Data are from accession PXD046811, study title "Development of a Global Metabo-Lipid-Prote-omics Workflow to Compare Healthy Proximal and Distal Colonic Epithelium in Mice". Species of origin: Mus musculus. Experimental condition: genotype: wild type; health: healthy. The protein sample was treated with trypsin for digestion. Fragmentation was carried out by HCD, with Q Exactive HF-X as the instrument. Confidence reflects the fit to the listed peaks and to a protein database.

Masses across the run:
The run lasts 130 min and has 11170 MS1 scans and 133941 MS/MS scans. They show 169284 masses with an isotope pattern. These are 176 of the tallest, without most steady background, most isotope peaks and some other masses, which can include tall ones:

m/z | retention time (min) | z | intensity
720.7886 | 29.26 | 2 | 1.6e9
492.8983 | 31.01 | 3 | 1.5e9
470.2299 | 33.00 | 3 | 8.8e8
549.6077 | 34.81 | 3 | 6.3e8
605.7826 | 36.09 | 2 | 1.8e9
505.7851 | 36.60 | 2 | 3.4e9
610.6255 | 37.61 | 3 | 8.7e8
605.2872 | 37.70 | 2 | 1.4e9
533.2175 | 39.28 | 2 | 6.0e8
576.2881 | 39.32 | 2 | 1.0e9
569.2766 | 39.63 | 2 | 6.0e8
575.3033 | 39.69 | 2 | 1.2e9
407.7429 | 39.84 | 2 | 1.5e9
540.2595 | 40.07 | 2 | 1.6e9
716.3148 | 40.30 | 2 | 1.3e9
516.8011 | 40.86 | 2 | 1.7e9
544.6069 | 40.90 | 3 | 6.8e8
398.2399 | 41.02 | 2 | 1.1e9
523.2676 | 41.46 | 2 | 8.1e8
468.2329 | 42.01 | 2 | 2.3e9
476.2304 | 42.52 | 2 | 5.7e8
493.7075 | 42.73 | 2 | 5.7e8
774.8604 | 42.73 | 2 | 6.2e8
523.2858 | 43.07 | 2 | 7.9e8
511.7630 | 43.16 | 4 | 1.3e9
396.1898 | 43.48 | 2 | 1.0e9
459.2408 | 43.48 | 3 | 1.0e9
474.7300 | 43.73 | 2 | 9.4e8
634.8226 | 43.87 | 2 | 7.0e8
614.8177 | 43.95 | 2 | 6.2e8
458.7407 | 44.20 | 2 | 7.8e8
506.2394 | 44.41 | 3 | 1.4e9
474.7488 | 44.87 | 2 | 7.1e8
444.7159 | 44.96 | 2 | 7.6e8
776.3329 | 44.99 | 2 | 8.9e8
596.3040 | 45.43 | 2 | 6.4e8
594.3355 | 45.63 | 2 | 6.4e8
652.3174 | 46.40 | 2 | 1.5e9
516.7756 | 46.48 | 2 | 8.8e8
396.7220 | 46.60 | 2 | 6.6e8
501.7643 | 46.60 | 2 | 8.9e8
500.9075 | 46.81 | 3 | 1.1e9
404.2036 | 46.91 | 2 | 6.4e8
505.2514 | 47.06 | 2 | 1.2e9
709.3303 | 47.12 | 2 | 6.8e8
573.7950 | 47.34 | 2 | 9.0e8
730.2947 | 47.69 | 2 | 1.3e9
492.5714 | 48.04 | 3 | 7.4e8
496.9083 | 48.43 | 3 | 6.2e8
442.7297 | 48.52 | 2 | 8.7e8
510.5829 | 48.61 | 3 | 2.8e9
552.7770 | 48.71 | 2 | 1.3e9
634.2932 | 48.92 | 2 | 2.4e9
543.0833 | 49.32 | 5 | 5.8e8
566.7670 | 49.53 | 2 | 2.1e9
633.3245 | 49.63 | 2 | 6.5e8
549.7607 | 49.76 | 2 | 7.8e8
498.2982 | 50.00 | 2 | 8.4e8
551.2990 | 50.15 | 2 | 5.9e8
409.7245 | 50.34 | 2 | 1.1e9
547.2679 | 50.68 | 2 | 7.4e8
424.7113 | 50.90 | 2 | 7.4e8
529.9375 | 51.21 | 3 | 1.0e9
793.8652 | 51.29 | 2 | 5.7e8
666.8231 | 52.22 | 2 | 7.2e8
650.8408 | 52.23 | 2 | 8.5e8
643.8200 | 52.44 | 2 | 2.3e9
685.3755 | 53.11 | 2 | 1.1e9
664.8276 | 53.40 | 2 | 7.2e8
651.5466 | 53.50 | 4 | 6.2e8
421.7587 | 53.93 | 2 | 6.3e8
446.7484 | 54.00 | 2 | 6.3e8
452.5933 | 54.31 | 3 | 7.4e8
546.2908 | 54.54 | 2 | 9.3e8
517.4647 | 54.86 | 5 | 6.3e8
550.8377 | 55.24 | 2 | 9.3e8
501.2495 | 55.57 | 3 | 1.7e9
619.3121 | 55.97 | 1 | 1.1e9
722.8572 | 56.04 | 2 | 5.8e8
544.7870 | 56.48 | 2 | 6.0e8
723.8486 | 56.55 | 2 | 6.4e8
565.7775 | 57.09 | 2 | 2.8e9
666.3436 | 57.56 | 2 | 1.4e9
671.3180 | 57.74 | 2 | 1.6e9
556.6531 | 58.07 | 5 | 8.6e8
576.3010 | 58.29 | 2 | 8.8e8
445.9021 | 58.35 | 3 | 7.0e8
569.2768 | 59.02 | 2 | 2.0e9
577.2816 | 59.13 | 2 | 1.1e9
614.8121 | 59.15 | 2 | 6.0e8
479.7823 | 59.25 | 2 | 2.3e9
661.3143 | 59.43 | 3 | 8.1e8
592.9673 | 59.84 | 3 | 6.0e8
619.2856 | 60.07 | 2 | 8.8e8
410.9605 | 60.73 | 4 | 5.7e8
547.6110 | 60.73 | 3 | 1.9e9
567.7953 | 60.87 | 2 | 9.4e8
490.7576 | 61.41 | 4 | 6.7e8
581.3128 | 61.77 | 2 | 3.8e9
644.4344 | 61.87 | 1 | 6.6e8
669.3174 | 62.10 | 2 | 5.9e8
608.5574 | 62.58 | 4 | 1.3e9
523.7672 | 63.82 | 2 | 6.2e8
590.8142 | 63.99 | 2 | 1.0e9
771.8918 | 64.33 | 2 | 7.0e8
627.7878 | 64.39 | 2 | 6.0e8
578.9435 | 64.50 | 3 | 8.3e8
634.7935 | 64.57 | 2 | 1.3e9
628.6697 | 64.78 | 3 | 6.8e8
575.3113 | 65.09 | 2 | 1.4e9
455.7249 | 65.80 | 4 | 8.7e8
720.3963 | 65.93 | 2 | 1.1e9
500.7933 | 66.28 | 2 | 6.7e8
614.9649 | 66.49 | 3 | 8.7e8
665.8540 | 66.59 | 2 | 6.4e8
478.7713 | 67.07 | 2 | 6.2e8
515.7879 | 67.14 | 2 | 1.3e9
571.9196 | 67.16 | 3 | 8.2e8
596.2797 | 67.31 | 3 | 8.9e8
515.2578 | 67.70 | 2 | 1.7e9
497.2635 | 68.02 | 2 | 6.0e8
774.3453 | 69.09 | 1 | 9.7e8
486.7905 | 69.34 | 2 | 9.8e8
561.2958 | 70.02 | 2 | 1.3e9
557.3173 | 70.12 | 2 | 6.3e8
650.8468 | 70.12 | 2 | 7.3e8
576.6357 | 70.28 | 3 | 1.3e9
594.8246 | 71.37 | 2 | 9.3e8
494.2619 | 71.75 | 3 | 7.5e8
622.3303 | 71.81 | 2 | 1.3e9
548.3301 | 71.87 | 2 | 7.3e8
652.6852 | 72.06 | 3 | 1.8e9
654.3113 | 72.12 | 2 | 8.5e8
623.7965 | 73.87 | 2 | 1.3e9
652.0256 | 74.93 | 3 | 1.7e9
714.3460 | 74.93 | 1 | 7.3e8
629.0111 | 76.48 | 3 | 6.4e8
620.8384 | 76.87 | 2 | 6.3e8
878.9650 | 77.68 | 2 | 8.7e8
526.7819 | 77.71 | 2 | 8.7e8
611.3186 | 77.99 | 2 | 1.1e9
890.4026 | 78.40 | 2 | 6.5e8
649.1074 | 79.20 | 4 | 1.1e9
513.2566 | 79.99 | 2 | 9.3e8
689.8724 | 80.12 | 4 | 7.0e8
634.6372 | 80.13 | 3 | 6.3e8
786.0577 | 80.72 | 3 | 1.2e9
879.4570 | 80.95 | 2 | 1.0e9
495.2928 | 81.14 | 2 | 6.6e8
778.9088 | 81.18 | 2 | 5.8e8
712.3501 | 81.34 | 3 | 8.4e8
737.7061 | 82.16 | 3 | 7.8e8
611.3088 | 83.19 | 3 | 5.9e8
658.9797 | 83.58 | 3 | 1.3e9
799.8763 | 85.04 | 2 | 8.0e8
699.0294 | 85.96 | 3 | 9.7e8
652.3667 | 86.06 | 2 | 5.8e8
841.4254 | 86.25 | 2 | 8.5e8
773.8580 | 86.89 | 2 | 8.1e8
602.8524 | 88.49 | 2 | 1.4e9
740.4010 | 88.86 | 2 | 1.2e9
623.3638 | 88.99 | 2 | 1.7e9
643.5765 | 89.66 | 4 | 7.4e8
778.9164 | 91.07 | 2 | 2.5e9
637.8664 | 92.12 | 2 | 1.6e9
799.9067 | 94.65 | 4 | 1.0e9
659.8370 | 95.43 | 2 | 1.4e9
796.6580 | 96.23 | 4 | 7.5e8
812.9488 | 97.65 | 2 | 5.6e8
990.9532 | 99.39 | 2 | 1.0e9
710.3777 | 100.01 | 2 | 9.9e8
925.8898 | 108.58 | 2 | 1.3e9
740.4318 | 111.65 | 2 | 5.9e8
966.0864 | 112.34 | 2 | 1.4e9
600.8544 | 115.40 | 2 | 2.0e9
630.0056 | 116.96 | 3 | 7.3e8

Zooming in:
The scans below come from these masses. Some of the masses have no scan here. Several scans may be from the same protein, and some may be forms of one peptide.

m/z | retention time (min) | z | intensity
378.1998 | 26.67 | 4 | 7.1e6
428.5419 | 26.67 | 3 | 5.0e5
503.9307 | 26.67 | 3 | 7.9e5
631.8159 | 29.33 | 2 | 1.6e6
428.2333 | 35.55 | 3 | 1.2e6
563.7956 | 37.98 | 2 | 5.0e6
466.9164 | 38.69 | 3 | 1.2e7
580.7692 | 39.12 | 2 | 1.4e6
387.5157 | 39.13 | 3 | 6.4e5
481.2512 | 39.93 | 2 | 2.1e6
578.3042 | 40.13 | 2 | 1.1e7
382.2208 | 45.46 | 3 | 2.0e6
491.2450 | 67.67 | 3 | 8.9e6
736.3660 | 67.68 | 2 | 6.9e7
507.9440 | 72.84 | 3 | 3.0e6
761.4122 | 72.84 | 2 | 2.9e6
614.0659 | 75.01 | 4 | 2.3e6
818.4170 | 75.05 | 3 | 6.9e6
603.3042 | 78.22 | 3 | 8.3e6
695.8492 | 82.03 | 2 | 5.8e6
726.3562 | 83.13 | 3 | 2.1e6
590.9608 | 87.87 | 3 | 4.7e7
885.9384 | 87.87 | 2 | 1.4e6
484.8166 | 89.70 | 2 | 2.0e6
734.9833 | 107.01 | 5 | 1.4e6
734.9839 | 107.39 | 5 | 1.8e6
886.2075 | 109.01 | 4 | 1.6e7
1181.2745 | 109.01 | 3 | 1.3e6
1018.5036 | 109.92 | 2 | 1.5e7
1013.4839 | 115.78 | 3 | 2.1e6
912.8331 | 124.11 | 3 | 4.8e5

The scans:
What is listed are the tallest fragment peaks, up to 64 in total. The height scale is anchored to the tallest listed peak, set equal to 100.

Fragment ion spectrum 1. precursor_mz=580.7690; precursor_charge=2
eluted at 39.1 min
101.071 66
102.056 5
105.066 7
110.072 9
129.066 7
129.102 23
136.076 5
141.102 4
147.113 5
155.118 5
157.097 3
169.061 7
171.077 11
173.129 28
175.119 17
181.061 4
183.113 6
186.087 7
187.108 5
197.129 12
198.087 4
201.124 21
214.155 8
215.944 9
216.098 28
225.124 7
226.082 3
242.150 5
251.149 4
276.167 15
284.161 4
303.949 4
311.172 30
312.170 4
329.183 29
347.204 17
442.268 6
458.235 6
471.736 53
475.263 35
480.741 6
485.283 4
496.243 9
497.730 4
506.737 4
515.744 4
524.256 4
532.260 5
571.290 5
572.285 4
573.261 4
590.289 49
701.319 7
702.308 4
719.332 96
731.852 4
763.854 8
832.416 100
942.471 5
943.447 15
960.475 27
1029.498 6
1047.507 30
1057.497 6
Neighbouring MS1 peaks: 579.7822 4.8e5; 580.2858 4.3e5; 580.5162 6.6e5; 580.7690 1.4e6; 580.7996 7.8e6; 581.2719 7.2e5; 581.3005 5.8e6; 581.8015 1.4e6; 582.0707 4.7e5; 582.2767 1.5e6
Proposed peptides:
  GVEEDVHYGR, 90%
Source protein: Kinase (Itpkb, B2RXC2)
Ions assigned:
102.056 imm E
110.072 imm H
129.102 a2
136.076 imm Y
157.097 b2
175.119 y1
532.260 y4
Further peaks fit a co-eluting peptide: LSQLEDQATR (2+), giving b2 201.124, y2 276.167, b3 329.183, y3 347.204, b4 442.268, y4 475.263, y5 590.289, y6 719.332, y7 832.416, y8 960.475, y9 1047.507

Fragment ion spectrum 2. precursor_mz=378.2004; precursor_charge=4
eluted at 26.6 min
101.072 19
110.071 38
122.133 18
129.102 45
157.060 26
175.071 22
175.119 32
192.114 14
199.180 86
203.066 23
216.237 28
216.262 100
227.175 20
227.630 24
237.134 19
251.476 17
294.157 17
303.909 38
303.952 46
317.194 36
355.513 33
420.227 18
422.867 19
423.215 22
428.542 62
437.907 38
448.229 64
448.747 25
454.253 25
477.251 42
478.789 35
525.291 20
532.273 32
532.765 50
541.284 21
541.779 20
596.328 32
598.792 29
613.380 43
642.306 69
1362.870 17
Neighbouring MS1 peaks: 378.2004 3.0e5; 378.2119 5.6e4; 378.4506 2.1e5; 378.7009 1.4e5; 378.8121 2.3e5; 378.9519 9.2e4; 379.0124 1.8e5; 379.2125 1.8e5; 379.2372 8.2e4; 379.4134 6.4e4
Proposed peptides:
  LLSDQNDKAAHAAR, 99%
Source protein: Lamin-B2 (Lmnb2, P21619)
Ions assigned:
101.072 imm Q
110.071 imm H
175.071 internal SD-28
175.119 y1
199.180 a2
203.066 internal SD
227.175 b2
227.630 y4^2+
317.194 y3
420.227 y8^2+
428.542 y12^3+
454.253 y4
477.251 y9^2+
525.291 y5
532.273 y10-18^2+
532.765 y10-17^2+
541.284 y10^2+
596.328 y6
598.792 y11^2+
642.306 y12^2+

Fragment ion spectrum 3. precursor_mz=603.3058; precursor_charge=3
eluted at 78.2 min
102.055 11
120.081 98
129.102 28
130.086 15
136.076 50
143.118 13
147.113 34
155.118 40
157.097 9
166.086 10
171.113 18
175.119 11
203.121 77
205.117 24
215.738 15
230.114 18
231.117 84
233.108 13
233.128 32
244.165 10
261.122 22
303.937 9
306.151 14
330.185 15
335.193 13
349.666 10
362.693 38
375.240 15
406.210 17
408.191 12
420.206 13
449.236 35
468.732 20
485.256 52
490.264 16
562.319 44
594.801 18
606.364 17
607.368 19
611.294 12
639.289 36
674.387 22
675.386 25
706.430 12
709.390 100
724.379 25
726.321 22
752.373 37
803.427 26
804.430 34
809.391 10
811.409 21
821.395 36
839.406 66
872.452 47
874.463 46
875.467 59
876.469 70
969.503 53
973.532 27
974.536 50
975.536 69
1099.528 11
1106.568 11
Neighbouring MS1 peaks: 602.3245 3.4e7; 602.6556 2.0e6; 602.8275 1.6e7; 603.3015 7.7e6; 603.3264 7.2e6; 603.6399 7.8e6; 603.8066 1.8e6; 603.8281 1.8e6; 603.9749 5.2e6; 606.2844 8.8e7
Proposed peptides:
  FDRGYISPYFINTSK, 99%
Source protein: 60 kDa heat shock protein, mitochondrial (Hspd1, P63038)
Ions assigned:
120.081 imm F
129.102 y1-18
130.086 y1-17
136.076 imm Y
147.113 y1
335.193 y3
408.191 internal PYF
420.206 b7^2+
449.236 y4
468.732 b8^2+
485.256 y8^2+
562.319 y5
611.294 a5
639.289 b5
709.390 y6
724.379 a6
752.373 b6
811.409 a7
821.395 b7-18
839.406 b7
872.452 y7
969.503 y8
1099.528 b9
Further peaks fit a co-eluting peptide: VMVAEALDISR (2+), giving y1 175.119, b2 231.117, b3 330.185, y4 490.264, y6 674.387, y7 803.427, y8 874.463, y9 973.532

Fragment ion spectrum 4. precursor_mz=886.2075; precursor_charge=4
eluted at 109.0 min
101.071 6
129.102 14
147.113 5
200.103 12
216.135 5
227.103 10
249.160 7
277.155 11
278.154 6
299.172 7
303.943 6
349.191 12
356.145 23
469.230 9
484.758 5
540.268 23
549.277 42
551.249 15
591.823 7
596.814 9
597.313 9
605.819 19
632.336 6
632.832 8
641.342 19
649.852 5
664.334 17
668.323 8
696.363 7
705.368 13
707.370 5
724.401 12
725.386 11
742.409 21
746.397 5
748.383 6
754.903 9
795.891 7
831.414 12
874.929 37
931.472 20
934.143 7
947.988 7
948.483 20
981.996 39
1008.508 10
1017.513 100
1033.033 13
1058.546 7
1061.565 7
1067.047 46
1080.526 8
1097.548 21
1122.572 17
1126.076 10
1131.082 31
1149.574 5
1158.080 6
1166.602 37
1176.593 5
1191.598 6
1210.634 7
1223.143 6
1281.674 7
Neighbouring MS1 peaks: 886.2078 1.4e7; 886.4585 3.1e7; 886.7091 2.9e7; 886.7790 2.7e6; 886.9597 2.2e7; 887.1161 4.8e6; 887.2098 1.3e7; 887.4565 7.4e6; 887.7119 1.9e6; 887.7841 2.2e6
Proposed peptides:
  QSKPVTTPEEIAQVATISANGDKDIGNIISDAMK, 99%
Source protein: 60 kDa heat shock protein, mitochondrial (Hspd1, P63038)
Ions assigned:
101.071 a1
129.102 y1-18
147.113 y1
200.103 internal AQ
216.135 internal SK
227.103 internal PE
278.154 y2
299.172 internal AQV
349.191 y3
356.145 internal PEE
469.230 internal PEEI
484.758 b9^2+
540.268 b10-18^2+
549.277 b10^2+
551.249 y5
596.814 b11-18^2+
597.313 b11-17^2+
605.819 b11^2+
632.336 b12-18^2+
632.832 b12-18^2+ isotope
641.342 b12^2+
664.334 y6
668.323 internal PEEIAQ
696.363 b13-18^2+
705.368 b13^2+
724.401 b7-18
725.386 b7-17
742.409 b7
754.903 b14^2+
795.891 y15^2+
831.414 y16^2+
874.929 y17^2+
931.472 y18^2+
934.143 y27^3+
948.483 y9
981.996 y19^2+
1008.508 y20-18^2+
1017.513 y20^2+
1061.565 y10
1067.047 y21^2+
1080.526 b10-17
1097.548 b10
1122.572 y22-17^2+
1131.082 y22^2+
1158.080 y23-17^2+
1166.602 y23^2+
1176.593 y11
1210.634 b11
1223.143 y24^2+
1281.674 b12

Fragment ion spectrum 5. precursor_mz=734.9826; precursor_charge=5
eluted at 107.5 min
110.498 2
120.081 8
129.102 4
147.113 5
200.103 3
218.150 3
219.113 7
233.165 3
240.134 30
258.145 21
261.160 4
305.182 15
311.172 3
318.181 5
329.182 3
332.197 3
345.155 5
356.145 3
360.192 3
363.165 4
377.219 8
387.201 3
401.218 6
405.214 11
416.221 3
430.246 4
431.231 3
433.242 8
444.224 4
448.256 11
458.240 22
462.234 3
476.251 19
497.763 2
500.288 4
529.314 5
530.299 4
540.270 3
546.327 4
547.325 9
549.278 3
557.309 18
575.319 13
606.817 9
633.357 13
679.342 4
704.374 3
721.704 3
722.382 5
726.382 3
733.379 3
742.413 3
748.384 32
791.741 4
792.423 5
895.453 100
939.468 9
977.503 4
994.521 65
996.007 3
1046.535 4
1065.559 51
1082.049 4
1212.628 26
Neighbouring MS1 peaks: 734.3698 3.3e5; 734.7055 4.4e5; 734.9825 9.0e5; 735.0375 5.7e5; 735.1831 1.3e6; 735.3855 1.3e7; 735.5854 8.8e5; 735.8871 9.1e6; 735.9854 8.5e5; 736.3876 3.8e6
Compared with scan 4, the neutral mass is about 129.08 Da heavier. The peaks in common include scan 4's b7, b10^2+ and y1. Moved by the same mass, divided by the ion's charge: scan 4's y17^2+ to 939.468 (y18^2+ here), y18^2+ to 996.007 (y19^2+ here), y19^2+ to 1046.535 (y20^2+ here), y20^2+ to 1082.049 (y21^2+ here).
Proposed peptides:
  QSKPVTTPEEIAQVATISAN[Deamidated]GDKDIGNIISDAMKK, 70%
  QSKPVTTPEEIAQVATISANGDKDIGN[Deamidated]IISDAMKK, 15%
Source protein: 60 kDa heat shock protein, mitochondrial (Hspd1, P63038)
Ions assigned for the leading candidate:
129.102 y1-18
147.113 y1
476.251 b9-17^2+
540.270 b10-18^2+
549.278 b10^2+
679.342 y6
721.704 y21^3+
742.413 b7
792.423 y7
939.468 y18^2+
996.007 y19^2+
1046.535 y20^2+
1065.559 b31^3+
1082.049 y21^2+

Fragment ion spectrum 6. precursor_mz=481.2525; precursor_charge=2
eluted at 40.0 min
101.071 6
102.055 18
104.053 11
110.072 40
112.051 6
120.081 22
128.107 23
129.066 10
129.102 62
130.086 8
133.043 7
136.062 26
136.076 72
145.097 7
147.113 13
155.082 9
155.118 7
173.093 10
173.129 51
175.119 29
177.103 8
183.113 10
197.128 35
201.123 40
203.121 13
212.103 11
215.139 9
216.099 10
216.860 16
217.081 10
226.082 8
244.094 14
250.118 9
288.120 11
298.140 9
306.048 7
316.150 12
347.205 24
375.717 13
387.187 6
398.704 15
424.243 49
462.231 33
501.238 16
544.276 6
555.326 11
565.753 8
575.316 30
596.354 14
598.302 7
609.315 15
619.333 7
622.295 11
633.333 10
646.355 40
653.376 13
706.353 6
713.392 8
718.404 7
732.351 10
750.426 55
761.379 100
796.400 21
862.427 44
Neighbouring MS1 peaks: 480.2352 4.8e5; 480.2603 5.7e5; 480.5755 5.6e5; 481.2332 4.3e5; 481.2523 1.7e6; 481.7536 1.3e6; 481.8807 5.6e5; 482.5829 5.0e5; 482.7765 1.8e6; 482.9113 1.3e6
Proposed peptides:
  VTDALN[Deamidated]ATR, 99%
Source protein: 60 kDa heat shock protein, mitochondrial (Hspd1, P63038)
Ions assigned:
173.129 a2
175.119 y1
183.113 b2-18
201.123 b2
288.120 internal TDA
298.140 b3-18
316.150 b3
347.205 y3
387.187 b4
462.231 y4
575.316 y5
646.355 y6
761.379 y7
862.427 y8

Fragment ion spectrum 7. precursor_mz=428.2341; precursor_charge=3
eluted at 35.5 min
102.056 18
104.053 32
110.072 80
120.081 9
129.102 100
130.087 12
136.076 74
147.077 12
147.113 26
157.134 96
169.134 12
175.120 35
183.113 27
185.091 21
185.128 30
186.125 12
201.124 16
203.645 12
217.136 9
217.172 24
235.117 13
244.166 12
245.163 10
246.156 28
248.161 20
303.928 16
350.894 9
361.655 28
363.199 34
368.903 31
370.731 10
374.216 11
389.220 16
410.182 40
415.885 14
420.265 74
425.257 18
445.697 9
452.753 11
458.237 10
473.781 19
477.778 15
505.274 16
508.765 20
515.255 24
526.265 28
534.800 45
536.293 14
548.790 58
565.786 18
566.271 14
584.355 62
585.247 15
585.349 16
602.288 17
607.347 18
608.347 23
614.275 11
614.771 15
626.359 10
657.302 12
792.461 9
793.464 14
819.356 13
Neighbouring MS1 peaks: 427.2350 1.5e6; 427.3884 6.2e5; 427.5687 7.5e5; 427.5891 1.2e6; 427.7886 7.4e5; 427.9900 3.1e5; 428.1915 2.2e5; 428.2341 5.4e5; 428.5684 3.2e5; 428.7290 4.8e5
Proposed peptides:
  RILSNPSGPDAR, 90%
Source protein: Phosphoethanolamine/phosphocholine phosphatase (Phospho1, Q8R2H9)
Ions assigned:
175.120 y1
246.156 y2
452.753 b9-18^2+
458.237 y4
515.255 y5
584.355 b5
602.288 y6

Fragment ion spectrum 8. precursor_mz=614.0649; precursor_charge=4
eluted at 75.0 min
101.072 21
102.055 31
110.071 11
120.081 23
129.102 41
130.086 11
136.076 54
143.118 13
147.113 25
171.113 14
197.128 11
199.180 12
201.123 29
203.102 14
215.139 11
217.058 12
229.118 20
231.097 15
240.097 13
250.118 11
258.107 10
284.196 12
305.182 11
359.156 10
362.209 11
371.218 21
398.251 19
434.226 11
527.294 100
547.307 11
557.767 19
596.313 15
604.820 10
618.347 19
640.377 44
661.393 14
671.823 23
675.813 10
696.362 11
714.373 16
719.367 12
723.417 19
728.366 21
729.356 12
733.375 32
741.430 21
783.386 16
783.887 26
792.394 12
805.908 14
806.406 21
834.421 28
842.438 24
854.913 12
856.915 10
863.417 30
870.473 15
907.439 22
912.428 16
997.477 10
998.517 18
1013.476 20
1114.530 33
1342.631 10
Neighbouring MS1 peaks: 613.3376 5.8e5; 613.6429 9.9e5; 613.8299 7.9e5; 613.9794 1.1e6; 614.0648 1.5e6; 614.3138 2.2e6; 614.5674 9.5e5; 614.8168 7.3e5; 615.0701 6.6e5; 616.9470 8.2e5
Proposed peptides:
  RIQEITEQLDITTSEYEKEK, 99%
Source protein: 60 kDa heat shock protein, mitochondrial (Hspd1, P63038)
Ions assigned:
101.072 imm Q
102.055 imm E
129.102 y1-18
130.086 y1-17
136.076 imm Y
147.113 y1
197.128 internal IT-18
201.123 internal LD-28
203.102 internal TT
215.139 internal IT
229.118 internal LD
231.097 internal TE
240.097 internal QE-18
258.107 internal QE
359.156 internal TEQ
362.209 b6-18^2+
371.218 b6^2+
398.251 b3
527.294 b4
547.307 b9-18^2+
557.767 y9^2+
604.820 b10-18^2+
640.377 b5
671.823 y11^2+
696.362 y5
723.417 b6-18
728.366 y12^2+
741.430 b6
783.386 y13-18^2+
783.887 y13-17^2+
792.394 y13^2+
856.915 y14^2+
870.473 b7
907.439 y15^2+
912.428 y7
1013.476 y8
1114.530 y9
1342.631 y11

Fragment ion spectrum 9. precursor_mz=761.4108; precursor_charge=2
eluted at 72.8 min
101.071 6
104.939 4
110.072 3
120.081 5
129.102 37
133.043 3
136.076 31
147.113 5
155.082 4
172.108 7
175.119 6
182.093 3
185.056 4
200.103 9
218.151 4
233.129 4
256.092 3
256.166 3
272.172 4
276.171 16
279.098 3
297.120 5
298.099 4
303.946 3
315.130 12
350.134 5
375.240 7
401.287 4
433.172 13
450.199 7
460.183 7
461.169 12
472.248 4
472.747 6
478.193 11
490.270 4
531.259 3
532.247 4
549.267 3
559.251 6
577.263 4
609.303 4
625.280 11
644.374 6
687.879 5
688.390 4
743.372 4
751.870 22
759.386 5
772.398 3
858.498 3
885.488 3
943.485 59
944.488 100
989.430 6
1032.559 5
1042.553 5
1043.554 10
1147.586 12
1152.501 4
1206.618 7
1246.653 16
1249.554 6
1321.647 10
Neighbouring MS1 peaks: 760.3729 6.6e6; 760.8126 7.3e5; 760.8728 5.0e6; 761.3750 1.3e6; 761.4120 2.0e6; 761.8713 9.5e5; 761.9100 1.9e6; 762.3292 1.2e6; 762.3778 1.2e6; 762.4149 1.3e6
Proposed peptides:
  FKVDSSGEIVELAK, 90%
Source protein: MYG1 exonuclease (Myg1, Q9JK81)
Ions assigned:
120.081 imm F
129.102 y1-18
147.113 y1
218.151 y2
276.171 b2
375.240 b3
490.270 b4
687.879 y13^2+
858.498 y8
1032.559 y10
1147.586 y11
1246.653 y12
Further peaks fit a co-eluting peptide: QADYVPSDQDLLR (2+), giving y1 175.119, b2 200.103, b3 315.130, y3 401.287, b4 478.193, b5 577.263, y5 644.374, y8 943.485, y9 1042.553

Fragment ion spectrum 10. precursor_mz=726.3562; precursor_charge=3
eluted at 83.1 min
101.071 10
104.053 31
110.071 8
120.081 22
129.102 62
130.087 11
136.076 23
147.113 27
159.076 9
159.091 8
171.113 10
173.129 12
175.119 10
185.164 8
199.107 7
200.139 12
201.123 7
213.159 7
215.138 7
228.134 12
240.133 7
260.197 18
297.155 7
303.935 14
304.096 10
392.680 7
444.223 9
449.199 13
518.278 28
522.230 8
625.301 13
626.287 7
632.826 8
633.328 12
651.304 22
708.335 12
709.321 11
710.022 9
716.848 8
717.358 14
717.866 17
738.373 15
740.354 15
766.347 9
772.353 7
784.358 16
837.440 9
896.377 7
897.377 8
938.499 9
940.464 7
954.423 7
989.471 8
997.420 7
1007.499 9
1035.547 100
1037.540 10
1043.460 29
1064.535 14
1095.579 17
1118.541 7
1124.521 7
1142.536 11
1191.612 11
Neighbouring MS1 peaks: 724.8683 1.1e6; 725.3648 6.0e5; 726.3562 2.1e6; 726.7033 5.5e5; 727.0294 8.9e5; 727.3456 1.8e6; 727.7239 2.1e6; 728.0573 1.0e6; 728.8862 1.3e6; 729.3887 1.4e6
Proposed peptides:
  SHTSAAAGTMAGVPTVSFSELR, 90%
Source protein: Thiosulfate sulfurtransferase (rhodanese)-like domain containing 1 (Tstd1, E9PY03)
Ions assigned:
104.053 imm M
110.071 imm H
120.081 imm F
159.076 internal SA
171.113 internal PT-28
173.129 internal TV-28
175.119 y1
199.107 internal PT
201.123 internal TV
228.134 internal AGV
392.680 b9^2+
449.199 b10-18^2+
518.278 y9^2+
522.230 b12^2+
626.287 b7
633.328 y5-18
738.373 y6
766.347 b9-18
784.358 b9
837.440 y7
897.377 b10-18
938.499 y8
1035.547 y9
1043.460 b12
1124.521 b13-18
1142.536 b13

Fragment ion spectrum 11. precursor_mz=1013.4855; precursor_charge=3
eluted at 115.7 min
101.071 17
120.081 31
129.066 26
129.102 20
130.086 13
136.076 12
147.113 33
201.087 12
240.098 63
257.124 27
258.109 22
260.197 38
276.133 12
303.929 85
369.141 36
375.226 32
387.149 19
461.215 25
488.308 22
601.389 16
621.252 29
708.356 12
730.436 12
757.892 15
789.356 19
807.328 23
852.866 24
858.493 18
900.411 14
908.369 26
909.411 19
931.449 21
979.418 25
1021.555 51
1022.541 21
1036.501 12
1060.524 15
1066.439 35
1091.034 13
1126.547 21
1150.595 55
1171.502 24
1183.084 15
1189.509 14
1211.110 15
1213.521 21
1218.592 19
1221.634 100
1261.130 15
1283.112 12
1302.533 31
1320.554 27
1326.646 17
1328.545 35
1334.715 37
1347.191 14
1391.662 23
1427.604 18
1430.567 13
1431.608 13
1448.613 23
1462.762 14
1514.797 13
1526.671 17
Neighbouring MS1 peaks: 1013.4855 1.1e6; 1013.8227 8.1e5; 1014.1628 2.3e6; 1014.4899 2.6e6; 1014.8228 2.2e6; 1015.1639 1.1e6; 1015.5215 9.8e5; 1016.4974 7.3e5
Proposed peptides:
  EQEMTEVRDAMQQQLAEYQELLDIK, 99%
Source protein: Lamin-B2 (Lmnb2, P21619)
Ions assigned:
101.071 imm Q
129.102 y1-18
130.086 y1-17
136.076 imm Y
147.113 y1
240.098 b2-18
257.124 internal QQ
258.109 b2
260.197 y2
369.141 b3-18
375.226 y3
387.149 b3
488.308 y4
601.389 y5
730.436 y6
852.866 b14^2+
858.493 y7
900.411 b15-18^2+
909.411 b15^2+
1021.555 y8
1150.595 y9
1171.502 b10-18
1189.509 b10
1221.634 y10
1261.130 y21^2+
1302.533 b11-18
1320.554 b11
1326.646 y22^2+
1334.715 y11
1431.608 b12-17
1448.613 b12
1462.762 y12
Further peaks fit a co-eluting peptide: EAFQEALAAAGDKLVVVDFSATWC[Carbamidomethyl]GPC[Carbamidomethyl]K (3+), giving b2 201.087, y4 461.215, y6 807.328, y7 908.369, b9 931.449, y8 979.418, y9 1066.439, y11 1328.545, y12 1427.604, y13 1526.671

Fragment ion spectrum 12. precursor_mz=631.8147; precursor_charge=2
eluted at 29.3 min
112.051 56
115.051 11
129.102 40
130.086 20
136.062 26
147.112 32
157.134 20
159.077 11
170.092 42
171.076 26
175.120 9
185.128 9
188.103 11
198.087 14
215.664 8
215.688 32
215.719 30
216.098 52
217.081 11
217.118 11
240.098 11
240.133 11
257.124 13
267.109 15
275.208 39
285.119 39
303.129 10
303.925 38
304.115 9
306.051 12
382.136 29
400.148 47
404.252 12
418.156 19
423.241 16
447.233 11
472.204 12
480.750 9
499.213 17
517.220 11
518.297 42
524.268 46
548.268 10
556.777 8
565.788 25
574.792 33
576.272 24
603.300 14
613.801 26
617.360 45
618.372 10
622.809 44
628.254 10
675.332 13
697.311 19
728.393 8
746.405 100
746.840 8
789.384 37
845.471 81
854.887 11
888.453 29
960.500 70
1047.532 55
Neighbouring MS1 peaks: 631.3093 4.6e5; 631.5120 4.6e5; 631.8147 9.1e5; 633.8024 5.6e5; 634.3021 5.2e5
Proposed peptides:
  GGTSDVEVNEKK, 99%
Source protein: 60 kDa heat shock protein, mitochondrial (Hspd1, P63038)
Ions assigned:
115.051 b2
129.102 y1-18
130.086 y1-17
147.112 y1
159.077 internal GT
188.103 a3
198.087 b3-18
216.098 b3
275.208 y2
285.119 b4-18
303.129 b4
304.115 internal TSD
400.148 b5-18
404.252 y3
418.156 b5
423.241 y7^2+
472.204 internal EVNE
480.750 y8^2+
499.213 b6-18
517.220 b6
518.297 y4
524.268 y9^2+
565.788 y10-18^2+
574.792 y10^2+
603.300 y11^2+
617.360 y5
622.809 precursor-18^2+
628.254 b7-18
728.393 y6-18
746.405 y6
845.471 y7
960.500 y8
1047.532 y9

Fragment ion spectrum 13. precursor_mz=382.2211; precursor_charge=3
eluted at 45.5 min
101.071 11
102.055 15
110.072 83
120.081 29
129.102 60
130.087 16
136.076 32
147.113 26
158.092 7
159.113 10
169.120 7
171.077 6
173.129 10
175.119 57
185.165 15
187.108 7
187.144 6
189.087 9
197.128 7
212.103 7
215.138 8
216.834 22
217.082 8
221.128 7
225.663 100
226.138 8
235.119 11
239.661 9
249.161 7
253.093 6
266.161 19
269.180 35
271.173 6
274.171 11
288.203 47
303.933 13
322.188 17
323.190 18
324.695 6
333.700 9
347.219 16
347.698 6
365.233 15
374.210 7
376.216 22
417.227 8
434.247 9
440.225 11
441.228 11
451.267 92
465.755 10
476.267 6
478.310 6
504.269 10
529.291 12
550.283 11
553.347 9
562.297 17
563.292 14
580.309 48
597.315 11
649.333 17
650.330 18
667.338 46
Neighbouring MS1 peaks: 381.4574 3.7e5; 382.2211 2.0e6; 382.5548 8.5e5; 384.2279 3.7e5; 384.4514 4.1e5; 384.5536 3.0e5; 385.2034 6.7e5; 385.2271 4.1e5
Proposed peptides:
  HKVLSEYLR, 99%
Source protein: Phosphoethanolamine/phosphocholine phosphatase (Phospho1, Q8R2H9)
Ions assigned:
102.055 imm E
110.072 imm H
136.076 imm Y
158.092 y1-17
175.119 y1
189.087 internal SE-28
217.082 internal SE
226.138 y3^2+
239.661 b4^2+
266.161 b2
271.173 y2-17
274.171 b5-18^2+
288.203 y2
347.219 b3-18
347.698 b6^2+
365.233 b3
376.216 precursor-18^3+
451.267 y3
478.310 b4
562.297 y4-18
580.309 y4
649.333 y5-18
667.338 y5

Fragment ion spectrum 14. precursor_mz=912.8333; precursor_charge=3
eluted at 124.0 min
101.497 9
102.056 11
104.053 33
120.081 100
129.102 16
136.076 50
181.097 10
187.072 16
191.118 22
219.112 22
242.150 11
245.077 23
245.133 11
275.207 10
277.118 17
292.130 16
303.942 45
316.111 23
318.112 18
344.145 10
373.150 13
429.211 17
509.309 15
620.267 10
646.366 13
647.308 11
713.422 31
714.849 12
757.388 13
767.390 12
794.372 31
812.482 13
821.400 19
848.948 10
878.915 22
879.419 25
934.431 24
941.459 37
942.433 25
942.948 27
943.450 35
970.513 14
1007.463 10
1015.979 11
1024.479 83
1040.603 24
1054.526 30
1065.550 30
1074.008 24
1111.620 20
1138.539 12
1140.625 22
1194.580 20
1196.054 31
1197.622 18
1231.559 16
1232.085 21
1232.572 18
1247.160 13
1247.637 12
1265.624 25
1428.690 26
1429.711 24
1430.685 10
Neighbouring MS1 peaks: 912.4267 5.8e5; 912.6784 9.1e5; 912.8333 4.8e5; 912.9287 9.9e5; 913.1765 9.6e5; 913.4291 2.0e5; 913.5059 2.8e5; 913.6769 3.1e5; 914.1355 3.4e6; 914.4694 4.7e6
Proposed peptides:
  FGLAHLM[Oxidation]ALGLGPW[Dioxidation]LAVEVPDLIQK, 40%
Source protein: Ubiquitin-fold modifier-conjugating enzyme 1 (Ufc1, Q9CR09), if the peptide is right
Ions assigned:
102.056 imm E
104.053 imm M
120.081 imm F
129.102 y1-18
242.150 internal GLA
373.150 internal GPW[Dioxidation]
429.211 internal PW[Dioxidation]L
713.422 y6
812.482 y7
848.948 b16^2+
970.513 b9
1040.603 y9
1111.620 y10
1140.625 b11
1197.622 b12

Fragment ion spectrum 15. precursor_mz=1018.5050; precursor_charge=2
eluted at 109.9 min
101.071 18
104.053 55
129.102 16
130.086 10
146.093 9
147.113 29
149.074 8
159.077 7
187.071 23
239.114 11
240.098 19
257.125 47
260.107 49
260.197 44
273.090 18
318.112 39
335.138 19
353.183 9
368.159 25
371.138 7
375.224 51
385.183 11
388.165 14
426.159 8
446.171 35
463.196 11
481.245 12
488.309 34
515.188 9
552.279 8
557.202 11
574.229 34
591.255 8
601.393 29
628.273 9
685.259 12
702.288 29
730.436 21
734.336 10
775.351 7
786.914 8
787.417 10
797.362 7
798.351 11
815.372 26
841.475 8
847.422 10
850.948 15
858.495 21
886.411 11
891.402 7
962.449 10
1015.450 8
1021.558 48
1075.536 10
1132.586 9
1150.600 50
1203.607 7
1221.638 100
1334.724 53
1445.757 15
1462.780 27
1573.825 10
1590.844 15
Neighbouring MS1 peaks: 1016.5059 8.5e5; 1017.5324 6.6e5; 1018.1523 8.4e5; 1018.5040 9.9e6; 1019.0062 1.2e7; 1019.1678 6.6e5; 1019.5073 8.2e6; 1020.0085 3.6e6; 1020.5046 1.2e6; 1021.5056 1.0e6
Relative to scan 11, this peptide measures about 1002.44 Da lighter. The peaks in common include that scan's y5, y6, y7, y8, y9, y10, y11 and y12. Shifted by that mass: that scan's b10 to 187.071 (b2 here), b11 to 318.112 (b3 here), b12 to 446.171 (b4 here).
Proposed peptides:
  DAMQQQLAEYQELLDIK, 99%
Source protein: Lamin-B2 (Lmnb2, P21619)
Ions assigned:
101.071 imm Q
104.053 imm M
129.102 y1-18
130.086 y1-17
147.113 y1
159.077 a2
187.071 b2
257.125 internal QQ
260.107 internal MQ
260.197 y2
318.112 b3
375.224 y3
385.183 internal QQQ
388.165 internal MQQ
446.171 b4
488.309 y4
557.202 b5-17
574.229 b5
601.393 y5
685.259 b6-17
702.288 b6
730.436 y6
786.914 y13-18^2+
787.417 y13-17^2+
797.362 b7-18
798.351 b7-17
815.372 b7
841.475 y7-17
850.948 y14-18^2+
858.495 y7
886.411 b8
1015.450 b9
1021.558 y8
1132.586 y9-18
1150.600 y9
1221.638 y10
1334.724 y11
1445.757 y12-17
1462.780 y12
1573.825 y13-17
1590.844 y13

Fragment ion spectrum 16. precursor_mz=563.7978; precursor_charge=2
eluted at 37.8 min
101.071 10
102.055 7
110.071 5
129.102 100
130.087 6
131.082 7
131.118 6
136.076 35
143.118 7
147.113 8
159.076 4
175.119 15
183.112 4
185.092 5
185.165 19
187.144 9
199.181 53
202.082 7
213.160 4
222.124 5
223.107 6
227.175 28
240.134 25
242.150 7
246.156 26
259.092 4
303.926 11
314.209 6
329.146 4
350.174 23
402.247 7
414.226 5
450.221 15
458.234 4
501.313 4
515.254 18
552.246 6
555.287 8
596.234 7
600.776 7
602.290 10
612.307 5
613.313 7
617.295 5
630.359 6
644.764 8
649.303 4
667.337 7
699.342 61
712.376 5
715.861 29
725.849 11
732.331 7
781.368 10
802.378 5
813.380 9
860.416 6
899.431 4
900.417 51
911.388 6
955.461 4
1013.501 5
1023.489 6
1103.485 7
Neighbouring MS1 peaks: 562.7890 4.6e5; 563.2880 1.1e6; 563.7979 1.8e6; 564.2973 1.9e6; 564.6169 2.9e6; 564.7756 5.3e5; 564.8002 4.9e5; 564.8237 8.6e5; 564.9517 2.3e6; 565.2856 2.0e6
Against scan 7, this peptide measures about 156.10 Da lighter. Recurring here: that scan's y1, y2, y4, y5 and y6.
Proposed peptides:
  ILSNPSGPDAR, 99%
Source protein: Phosphoethanolamine/phosphocholine phosphatase (Phospho1, Q8R2H9)
Ions assigned:
175.119 y1
199.181 a2
227.175 b2
246.156 y2
314.209 b3
350.174 y7^2+
458.234 y4
515.254 y5
555.287 precursor-17^2+
602.290 y6
699.342 y7
813.380 y8
900.417 y9
1013.501 y10

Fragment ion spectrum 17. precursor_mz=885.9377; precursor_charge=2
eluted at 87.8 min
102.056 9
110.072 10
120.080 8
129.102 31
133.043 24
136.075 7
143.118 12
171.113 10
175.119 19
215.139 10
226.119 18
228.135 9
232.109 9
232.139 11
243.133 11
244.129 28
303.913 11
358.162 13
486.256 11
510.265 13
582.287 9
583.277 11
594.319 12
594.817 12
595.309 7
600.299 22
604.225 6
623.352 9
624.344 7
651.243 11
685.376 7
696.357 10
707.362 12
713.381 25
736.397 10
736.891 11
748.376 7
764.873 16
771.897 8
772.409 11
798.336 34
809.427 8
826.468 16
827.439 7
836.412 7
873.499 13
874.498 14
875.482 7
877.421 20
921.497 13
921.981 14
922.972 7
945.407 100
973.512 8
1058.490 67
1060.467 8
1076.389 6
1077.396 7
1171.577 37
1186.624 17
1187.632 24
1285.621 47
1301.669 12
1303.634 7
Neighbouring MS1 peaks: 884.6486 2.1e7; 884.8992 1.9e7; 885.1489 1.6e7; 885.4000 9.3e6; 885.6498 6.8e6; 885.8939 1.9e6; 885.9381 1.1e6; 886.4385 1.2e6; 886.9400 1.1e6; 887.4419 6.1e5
Proposed peptides:
  LEDKNLIFFC[Carbamidomethyl]QMGR, 99%
Source protein: Thiosulfate sulfurtransferase (rhodanese)-like domain containing 1 (Tstd1, E9PY03)
Ions assigned:
102.056 imm E
120.080 imm F
133.043 imm C(cam)
175.119 y1
215.139 a2
228.135 internal NL
232.139 y2
243.133 b2
244.129 internal DK
358.162 b3
486.256 b4
582.287 b5-18
583.277 b5-17
600.299 b5
696.357 b6-17
707.362 y11^2+
713.381 b6
764.873 y12^2+
798.336 y6
826.468 b7
877.421 precursor-17^2+
945.407 y7
1058.490 y8
1171.577 y9
1285.621 y10

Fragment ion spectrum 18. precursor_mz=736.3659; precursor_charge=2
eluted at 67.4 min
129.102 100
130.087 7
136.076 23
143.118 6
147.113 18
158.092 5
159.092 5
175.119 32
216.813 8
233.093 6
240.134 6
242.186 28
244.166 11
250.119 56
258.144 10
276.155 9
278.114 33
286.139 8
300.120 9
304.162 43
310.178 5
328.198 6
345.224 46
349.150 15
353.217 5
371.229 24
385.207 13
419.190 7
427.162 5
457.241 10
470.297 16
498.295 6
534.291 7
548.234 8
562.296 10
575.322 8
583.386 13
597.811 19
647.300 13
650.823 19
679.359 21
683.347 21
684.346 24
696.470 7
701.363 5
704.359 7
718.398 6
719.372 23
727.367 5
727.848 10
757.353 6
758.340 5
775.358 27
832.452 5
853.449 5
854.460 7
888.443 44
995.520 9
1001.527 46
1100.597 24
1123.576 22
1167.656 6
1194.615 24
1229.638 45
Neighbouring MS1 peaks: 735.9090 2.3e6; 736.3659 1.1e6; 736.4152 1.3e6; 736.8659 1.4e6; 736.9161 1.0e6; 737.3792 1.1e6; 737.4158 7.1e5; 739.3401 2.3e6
Proposed peptides:
  NYAGAYKEWLEK, 99%
Source protein: Thiosulfate sulfurtransferase (rhodanese)-like domain containing 1 (Tstd1, E9PY03)
Ions assigned:
129.102 y1-18
130.087 y1-17
136.076 imm Y
147.113 y1
159.092 imm W
250.119 a2
258.144 y2-18
276.155 y2
278.114 b2
349.150 b3
371.229 y3-18
562.296 y9^2+
575.322 y4
597.811 y10^2+
704.359 y5
727.848 precursor-17^2+
832.452 y6
995.520 y7
1123.576 y9
1194.615 y10
Further peaks fit a co-eluting peptide: LKEVLLQVEDER (2+), giving y1 175.119, b2 242.186, y2 304.162, y3 419.190, b4 470.297, y4 548.234, y5 647.300, b6 696.470, y6 775.358, y7 888.443, y8 1001.527, y9 1100.597, b10 1167.656, y10 1229.638

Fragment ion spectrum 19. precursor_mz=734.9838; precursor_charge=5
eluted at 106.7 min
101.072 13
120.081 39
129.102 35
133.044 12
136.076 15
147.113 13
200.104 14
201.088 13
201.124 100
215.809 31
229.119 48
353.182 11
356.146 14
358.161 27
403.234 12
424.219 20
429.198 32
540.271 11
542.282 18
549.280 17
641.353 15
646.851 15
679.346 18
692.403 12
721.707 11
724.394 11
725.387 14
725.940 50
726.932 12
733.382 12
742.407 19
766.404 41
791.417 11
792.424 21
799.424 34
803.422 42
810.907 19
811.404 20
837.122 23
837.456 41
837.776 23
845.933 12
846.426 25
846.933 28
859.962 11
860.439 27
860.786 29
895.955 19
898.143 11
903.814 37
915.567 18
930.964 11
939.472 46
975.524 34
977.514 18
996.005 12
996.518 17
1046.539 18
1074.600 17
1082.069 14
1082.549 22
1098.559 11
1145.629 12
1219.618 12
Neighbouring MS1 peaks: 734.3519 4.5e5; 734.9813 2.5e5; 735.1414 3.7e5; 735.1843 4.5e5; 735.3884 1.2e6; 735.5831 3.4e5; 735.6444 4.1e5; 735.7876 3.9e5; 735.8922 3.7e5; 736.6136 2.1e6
Proposed peptides:
  QSKPVTTPEEIAQVATISAN[Deamidated]GDKDIGNIISDAMKK, 35%
  QSKPVTTPEEIAQVATISANGDKDIGN[Deamidated]IISDAMKK, 30%
Source protein: 60 kDa heat shock protein, mitochondrial (Hspd1, P63038), if the peptide is right
Ions assigned for the leading candidate:
101.072 a1
129.102 y1-18
147.113 y1
356.146 internal PEE
424.219 b4-17
429.198 internal TTPE
540.271 b10-18^2+
549.280 b10^2+
679.346 y6
721.707 y21^3+
724.394 b7-18
725.387 b7-17
742.407 b7
792.424 y7
860.439 y16^2+
895.955 y17^2+
930.964 y18-17^2+
939.472 y18^2+
996.005 y19^2+
1046.539 y20^2+
1082.069 y21^2+

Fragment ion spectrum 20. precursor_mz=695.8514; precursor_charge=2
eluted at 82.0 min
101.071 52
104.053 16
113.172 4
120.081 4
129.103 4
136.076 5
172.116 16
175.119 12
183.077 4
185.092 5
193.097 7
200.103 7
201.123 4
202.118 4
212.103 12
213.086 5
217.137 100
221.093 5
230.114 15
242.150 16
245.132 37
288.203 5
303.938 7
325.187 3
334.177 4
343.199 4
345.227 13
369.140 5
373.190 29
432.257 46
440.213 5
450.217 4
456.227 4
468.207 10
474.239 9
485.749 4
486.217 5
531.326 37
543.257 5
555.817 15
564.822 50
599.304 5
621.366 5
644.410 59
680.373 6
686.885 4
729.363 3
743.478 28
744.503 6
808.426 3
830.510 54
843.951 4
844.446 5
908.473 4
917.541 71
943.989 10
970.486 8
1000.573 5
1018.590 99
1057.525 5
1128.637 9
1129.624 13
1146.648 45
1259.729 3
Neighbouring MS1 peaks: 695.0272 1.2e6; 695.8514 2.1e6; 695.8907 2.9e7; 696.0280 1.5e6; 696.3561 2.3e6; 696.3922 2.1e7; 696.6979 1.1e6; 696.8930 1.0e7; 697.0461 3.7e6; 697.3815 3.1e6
Proposed peptides: no reliable match

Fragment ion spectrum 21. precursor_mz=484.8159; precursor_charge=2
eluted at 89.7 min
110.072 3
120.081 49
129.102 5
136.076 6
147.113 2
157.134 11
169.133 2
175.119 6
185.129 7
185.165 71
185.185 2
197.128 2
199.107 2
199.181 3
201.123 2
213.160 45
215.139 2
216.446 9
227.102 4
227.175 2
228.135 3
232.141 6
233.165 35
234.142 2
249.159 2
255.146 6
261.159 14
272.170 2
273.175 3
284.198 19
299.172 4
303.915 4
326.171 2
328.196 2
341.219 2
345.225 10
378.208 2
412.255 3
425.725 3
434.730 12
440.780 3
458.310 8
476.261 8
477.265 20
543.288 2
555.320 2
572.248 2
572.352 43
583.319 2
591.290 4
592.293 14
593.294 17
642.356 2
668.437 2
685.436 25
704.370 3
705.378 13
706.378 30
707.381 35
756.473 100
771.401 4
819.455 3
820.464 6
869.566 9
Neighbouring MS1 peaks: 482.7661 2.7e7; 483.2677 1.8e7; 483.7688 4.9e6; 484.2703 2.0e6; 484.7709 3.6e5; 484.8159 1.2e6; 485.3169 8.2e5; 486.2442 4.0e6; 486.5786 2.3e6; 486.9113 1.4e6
Proposed peptides:
  VLAINILGR, 99%
Source protein: AP-1 complex subunit gamma-1 (Ap1g1, P22892)
Ions assigned:
157.134 internal LA-28
175.119 y1
185.129 internal LA
185.165 a2
199.181 internal IL-28
213.160 b2
227.175 internal IL
228.135 internal IN
232.141 y2
284.198 b3
299.172 internal AIN
328.196 y3-17
341.219 internal INI
345.225 y3
412.255 internal LAIN
458.310 y4
555.320 y5-17
572.352 y5
685.436 y6
756.473 y7

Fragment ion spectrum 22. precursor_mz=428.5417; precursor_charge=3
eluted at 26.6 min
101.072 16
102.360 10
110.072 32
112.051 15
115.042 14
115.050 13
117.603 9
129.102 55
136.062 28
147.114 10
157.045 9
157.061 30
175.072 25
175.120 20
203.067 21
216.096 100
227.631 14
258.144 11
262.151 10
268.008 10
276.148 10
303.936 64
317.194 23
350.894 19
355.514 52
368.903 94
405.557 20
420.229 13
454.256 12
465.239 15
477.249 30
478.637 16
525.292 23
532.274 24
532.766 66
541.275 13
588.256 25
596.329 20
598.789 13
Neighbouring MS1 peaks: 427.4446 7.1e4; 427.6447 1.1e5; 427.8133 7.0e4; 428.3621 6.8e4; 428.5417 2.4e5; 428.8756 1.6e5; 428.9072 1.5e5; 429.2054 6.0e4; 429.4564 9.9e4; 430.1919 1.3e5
Relative to scan 2, the neutral mass is about 226.17 Da lighter. The two peak together, so the shorter may have broken off the longer in the ion source. The peaks in common include scan 2's y4, y4^2+, y5, y6, y8^2+, y9^2+, y10^2+ and y11^2+.
Proposed peptides:
  SDQNDKAAHAAR, 99%
Source protein: Lamin-B2 (Lmnb2, P21619)
Ions assigned:
101.072 imm Q
110.072 imm H
175.072 a2
175.120 y1
203.067 b2
227.631 y4^2+
317.194 y3
420.229 y8^2+
454.256 y4
477.249 y9^2+
525.292 y5
532.274 y10-18^2+
532.766 y10-17^2+
541.275 y10^2+
596.329 y6
598.789 y11^2+

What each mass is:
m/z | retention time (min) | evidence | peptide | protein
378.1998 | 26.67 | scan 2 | LLSDQNDKAAHAAR | Lmnb2
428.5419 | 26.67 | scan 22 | SDQNDKAAHAAR | Lmnb2
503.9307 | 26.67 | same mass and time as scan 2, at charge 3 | LLSDQNDKAAHAAR | Lmnb2
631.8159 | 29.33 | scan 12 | GGTSDVEVNEKK | Hspd1
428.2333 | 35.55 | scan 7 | RILSNPSGPDAR | Phospho1
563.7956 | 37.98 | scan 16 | ILSNPSGPDAR | Phospho1
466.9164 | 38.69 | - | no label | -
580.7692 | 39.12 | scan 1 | GVEEDVHYGR | Itpkb
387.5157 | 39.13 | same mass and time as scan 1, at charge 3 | GVEEDVHYGR | Itpkb
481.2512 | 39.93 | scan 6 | VTDALN[Deamidated]ATR | Hspd1
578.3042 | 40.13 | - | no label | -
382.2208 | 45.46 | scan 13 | HKVLSEYLR | Phospho1
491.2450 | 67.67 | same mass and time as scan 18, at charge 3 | NYAGAYKEWLEK | Tstd1
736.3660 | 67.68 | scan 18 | NYAGAYKEWLEK | Tstd1
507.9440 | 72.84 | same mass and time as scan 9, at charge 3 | FKVDSSGEIVELAK | Myg1
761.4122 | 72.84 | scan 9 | FKVDSSGEIVELAK | Myg1
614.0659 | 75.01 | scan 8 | RIQEITEQLDITTSEYEKEK | Hspd1
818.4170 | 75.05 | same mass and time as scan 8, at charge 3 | RIQEITEQLDITTSEYEKEK | Hspd1
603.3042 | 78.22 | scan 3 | FDRGYISPYFINTSK | Hspd1
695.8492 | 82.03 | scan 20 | no label | -
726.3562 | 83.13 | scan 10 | SHTSAAAGTMAGVPTVSFSELR | Tstd1
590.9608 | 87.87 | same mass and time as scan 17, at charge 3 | LEDKNLIFFC[Carbamidomethyl]QMGR | Tstd1
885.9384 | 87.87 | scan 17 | LEDKNLIFFC[Carbamidomethyl]QMGR | Tstd1
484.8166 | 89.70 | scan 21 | VLAINILGR | Ap1g1
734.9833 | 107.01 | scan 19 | QSKPVTTPEEIAQVATISAN[Deamidated]GDKDIGNIISDAMKK (only a guess) | Hspd1, if the peptide is right
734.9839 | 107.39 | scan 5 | QSKPVTTPEEIAQVATISAN[Deamidated]GDKDIGNIISDAMKK (site uncertain) | Hspd1
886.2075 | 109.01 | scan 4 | QSKPVTTPEEIAQVATISANGDKDIGNIISDAMK | Hspd1
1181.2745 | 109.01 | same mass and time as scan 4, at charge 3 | QSKPVTTPEEIAQVATISANGDKDIGNIISDAMK | Hspd1
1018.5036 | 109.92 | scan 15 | DAMQQQLAEYQELLDIK | Lmnb2
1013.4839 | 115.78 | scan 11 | EQEMTEVRDAMQQQLAEYQELLDIK | Lmnb2
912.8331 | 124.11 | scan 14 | FGLAHLM[Oxidation]ALGLGPW[Dioxidation]LAVEVPDLIQK (only a guess) | Ufc1, if the peptide is right

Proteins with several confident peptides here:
- Scans 2, 11, 15 and 22: 4 peptides of Lamin-B2 (Lmnb2, P21619). These scans cover residues 269-282 and 335-359 of its 596 residues.
- Scans 3, 4, 5, 6, 8 and 12: 6 peptides of 60 kDa heat shock protein, mitochondrial (Hspd1, P63038). These scans cover residues 158-192, 219-233, 370-389, 407-418 and 421-429 of its 573 residues. Scan 19 may belong here too.
- Scans 7, 13 and 16: 3 peptides of Phosphoethanolamine/phosphocholine phosphatase (Phospho1, Q8R2H9). These scans cover residues 144-155 and 178-186 of its 267 residues.
- Scans 10, 17 and 18: 3 peptides of Thiosulfate sulfurtransferase (rhodanese)-like domain containing 1 (Tstd1, E9PY03). These scans cover residues 10-31, 88-101 and 120-131 of its 133 residues.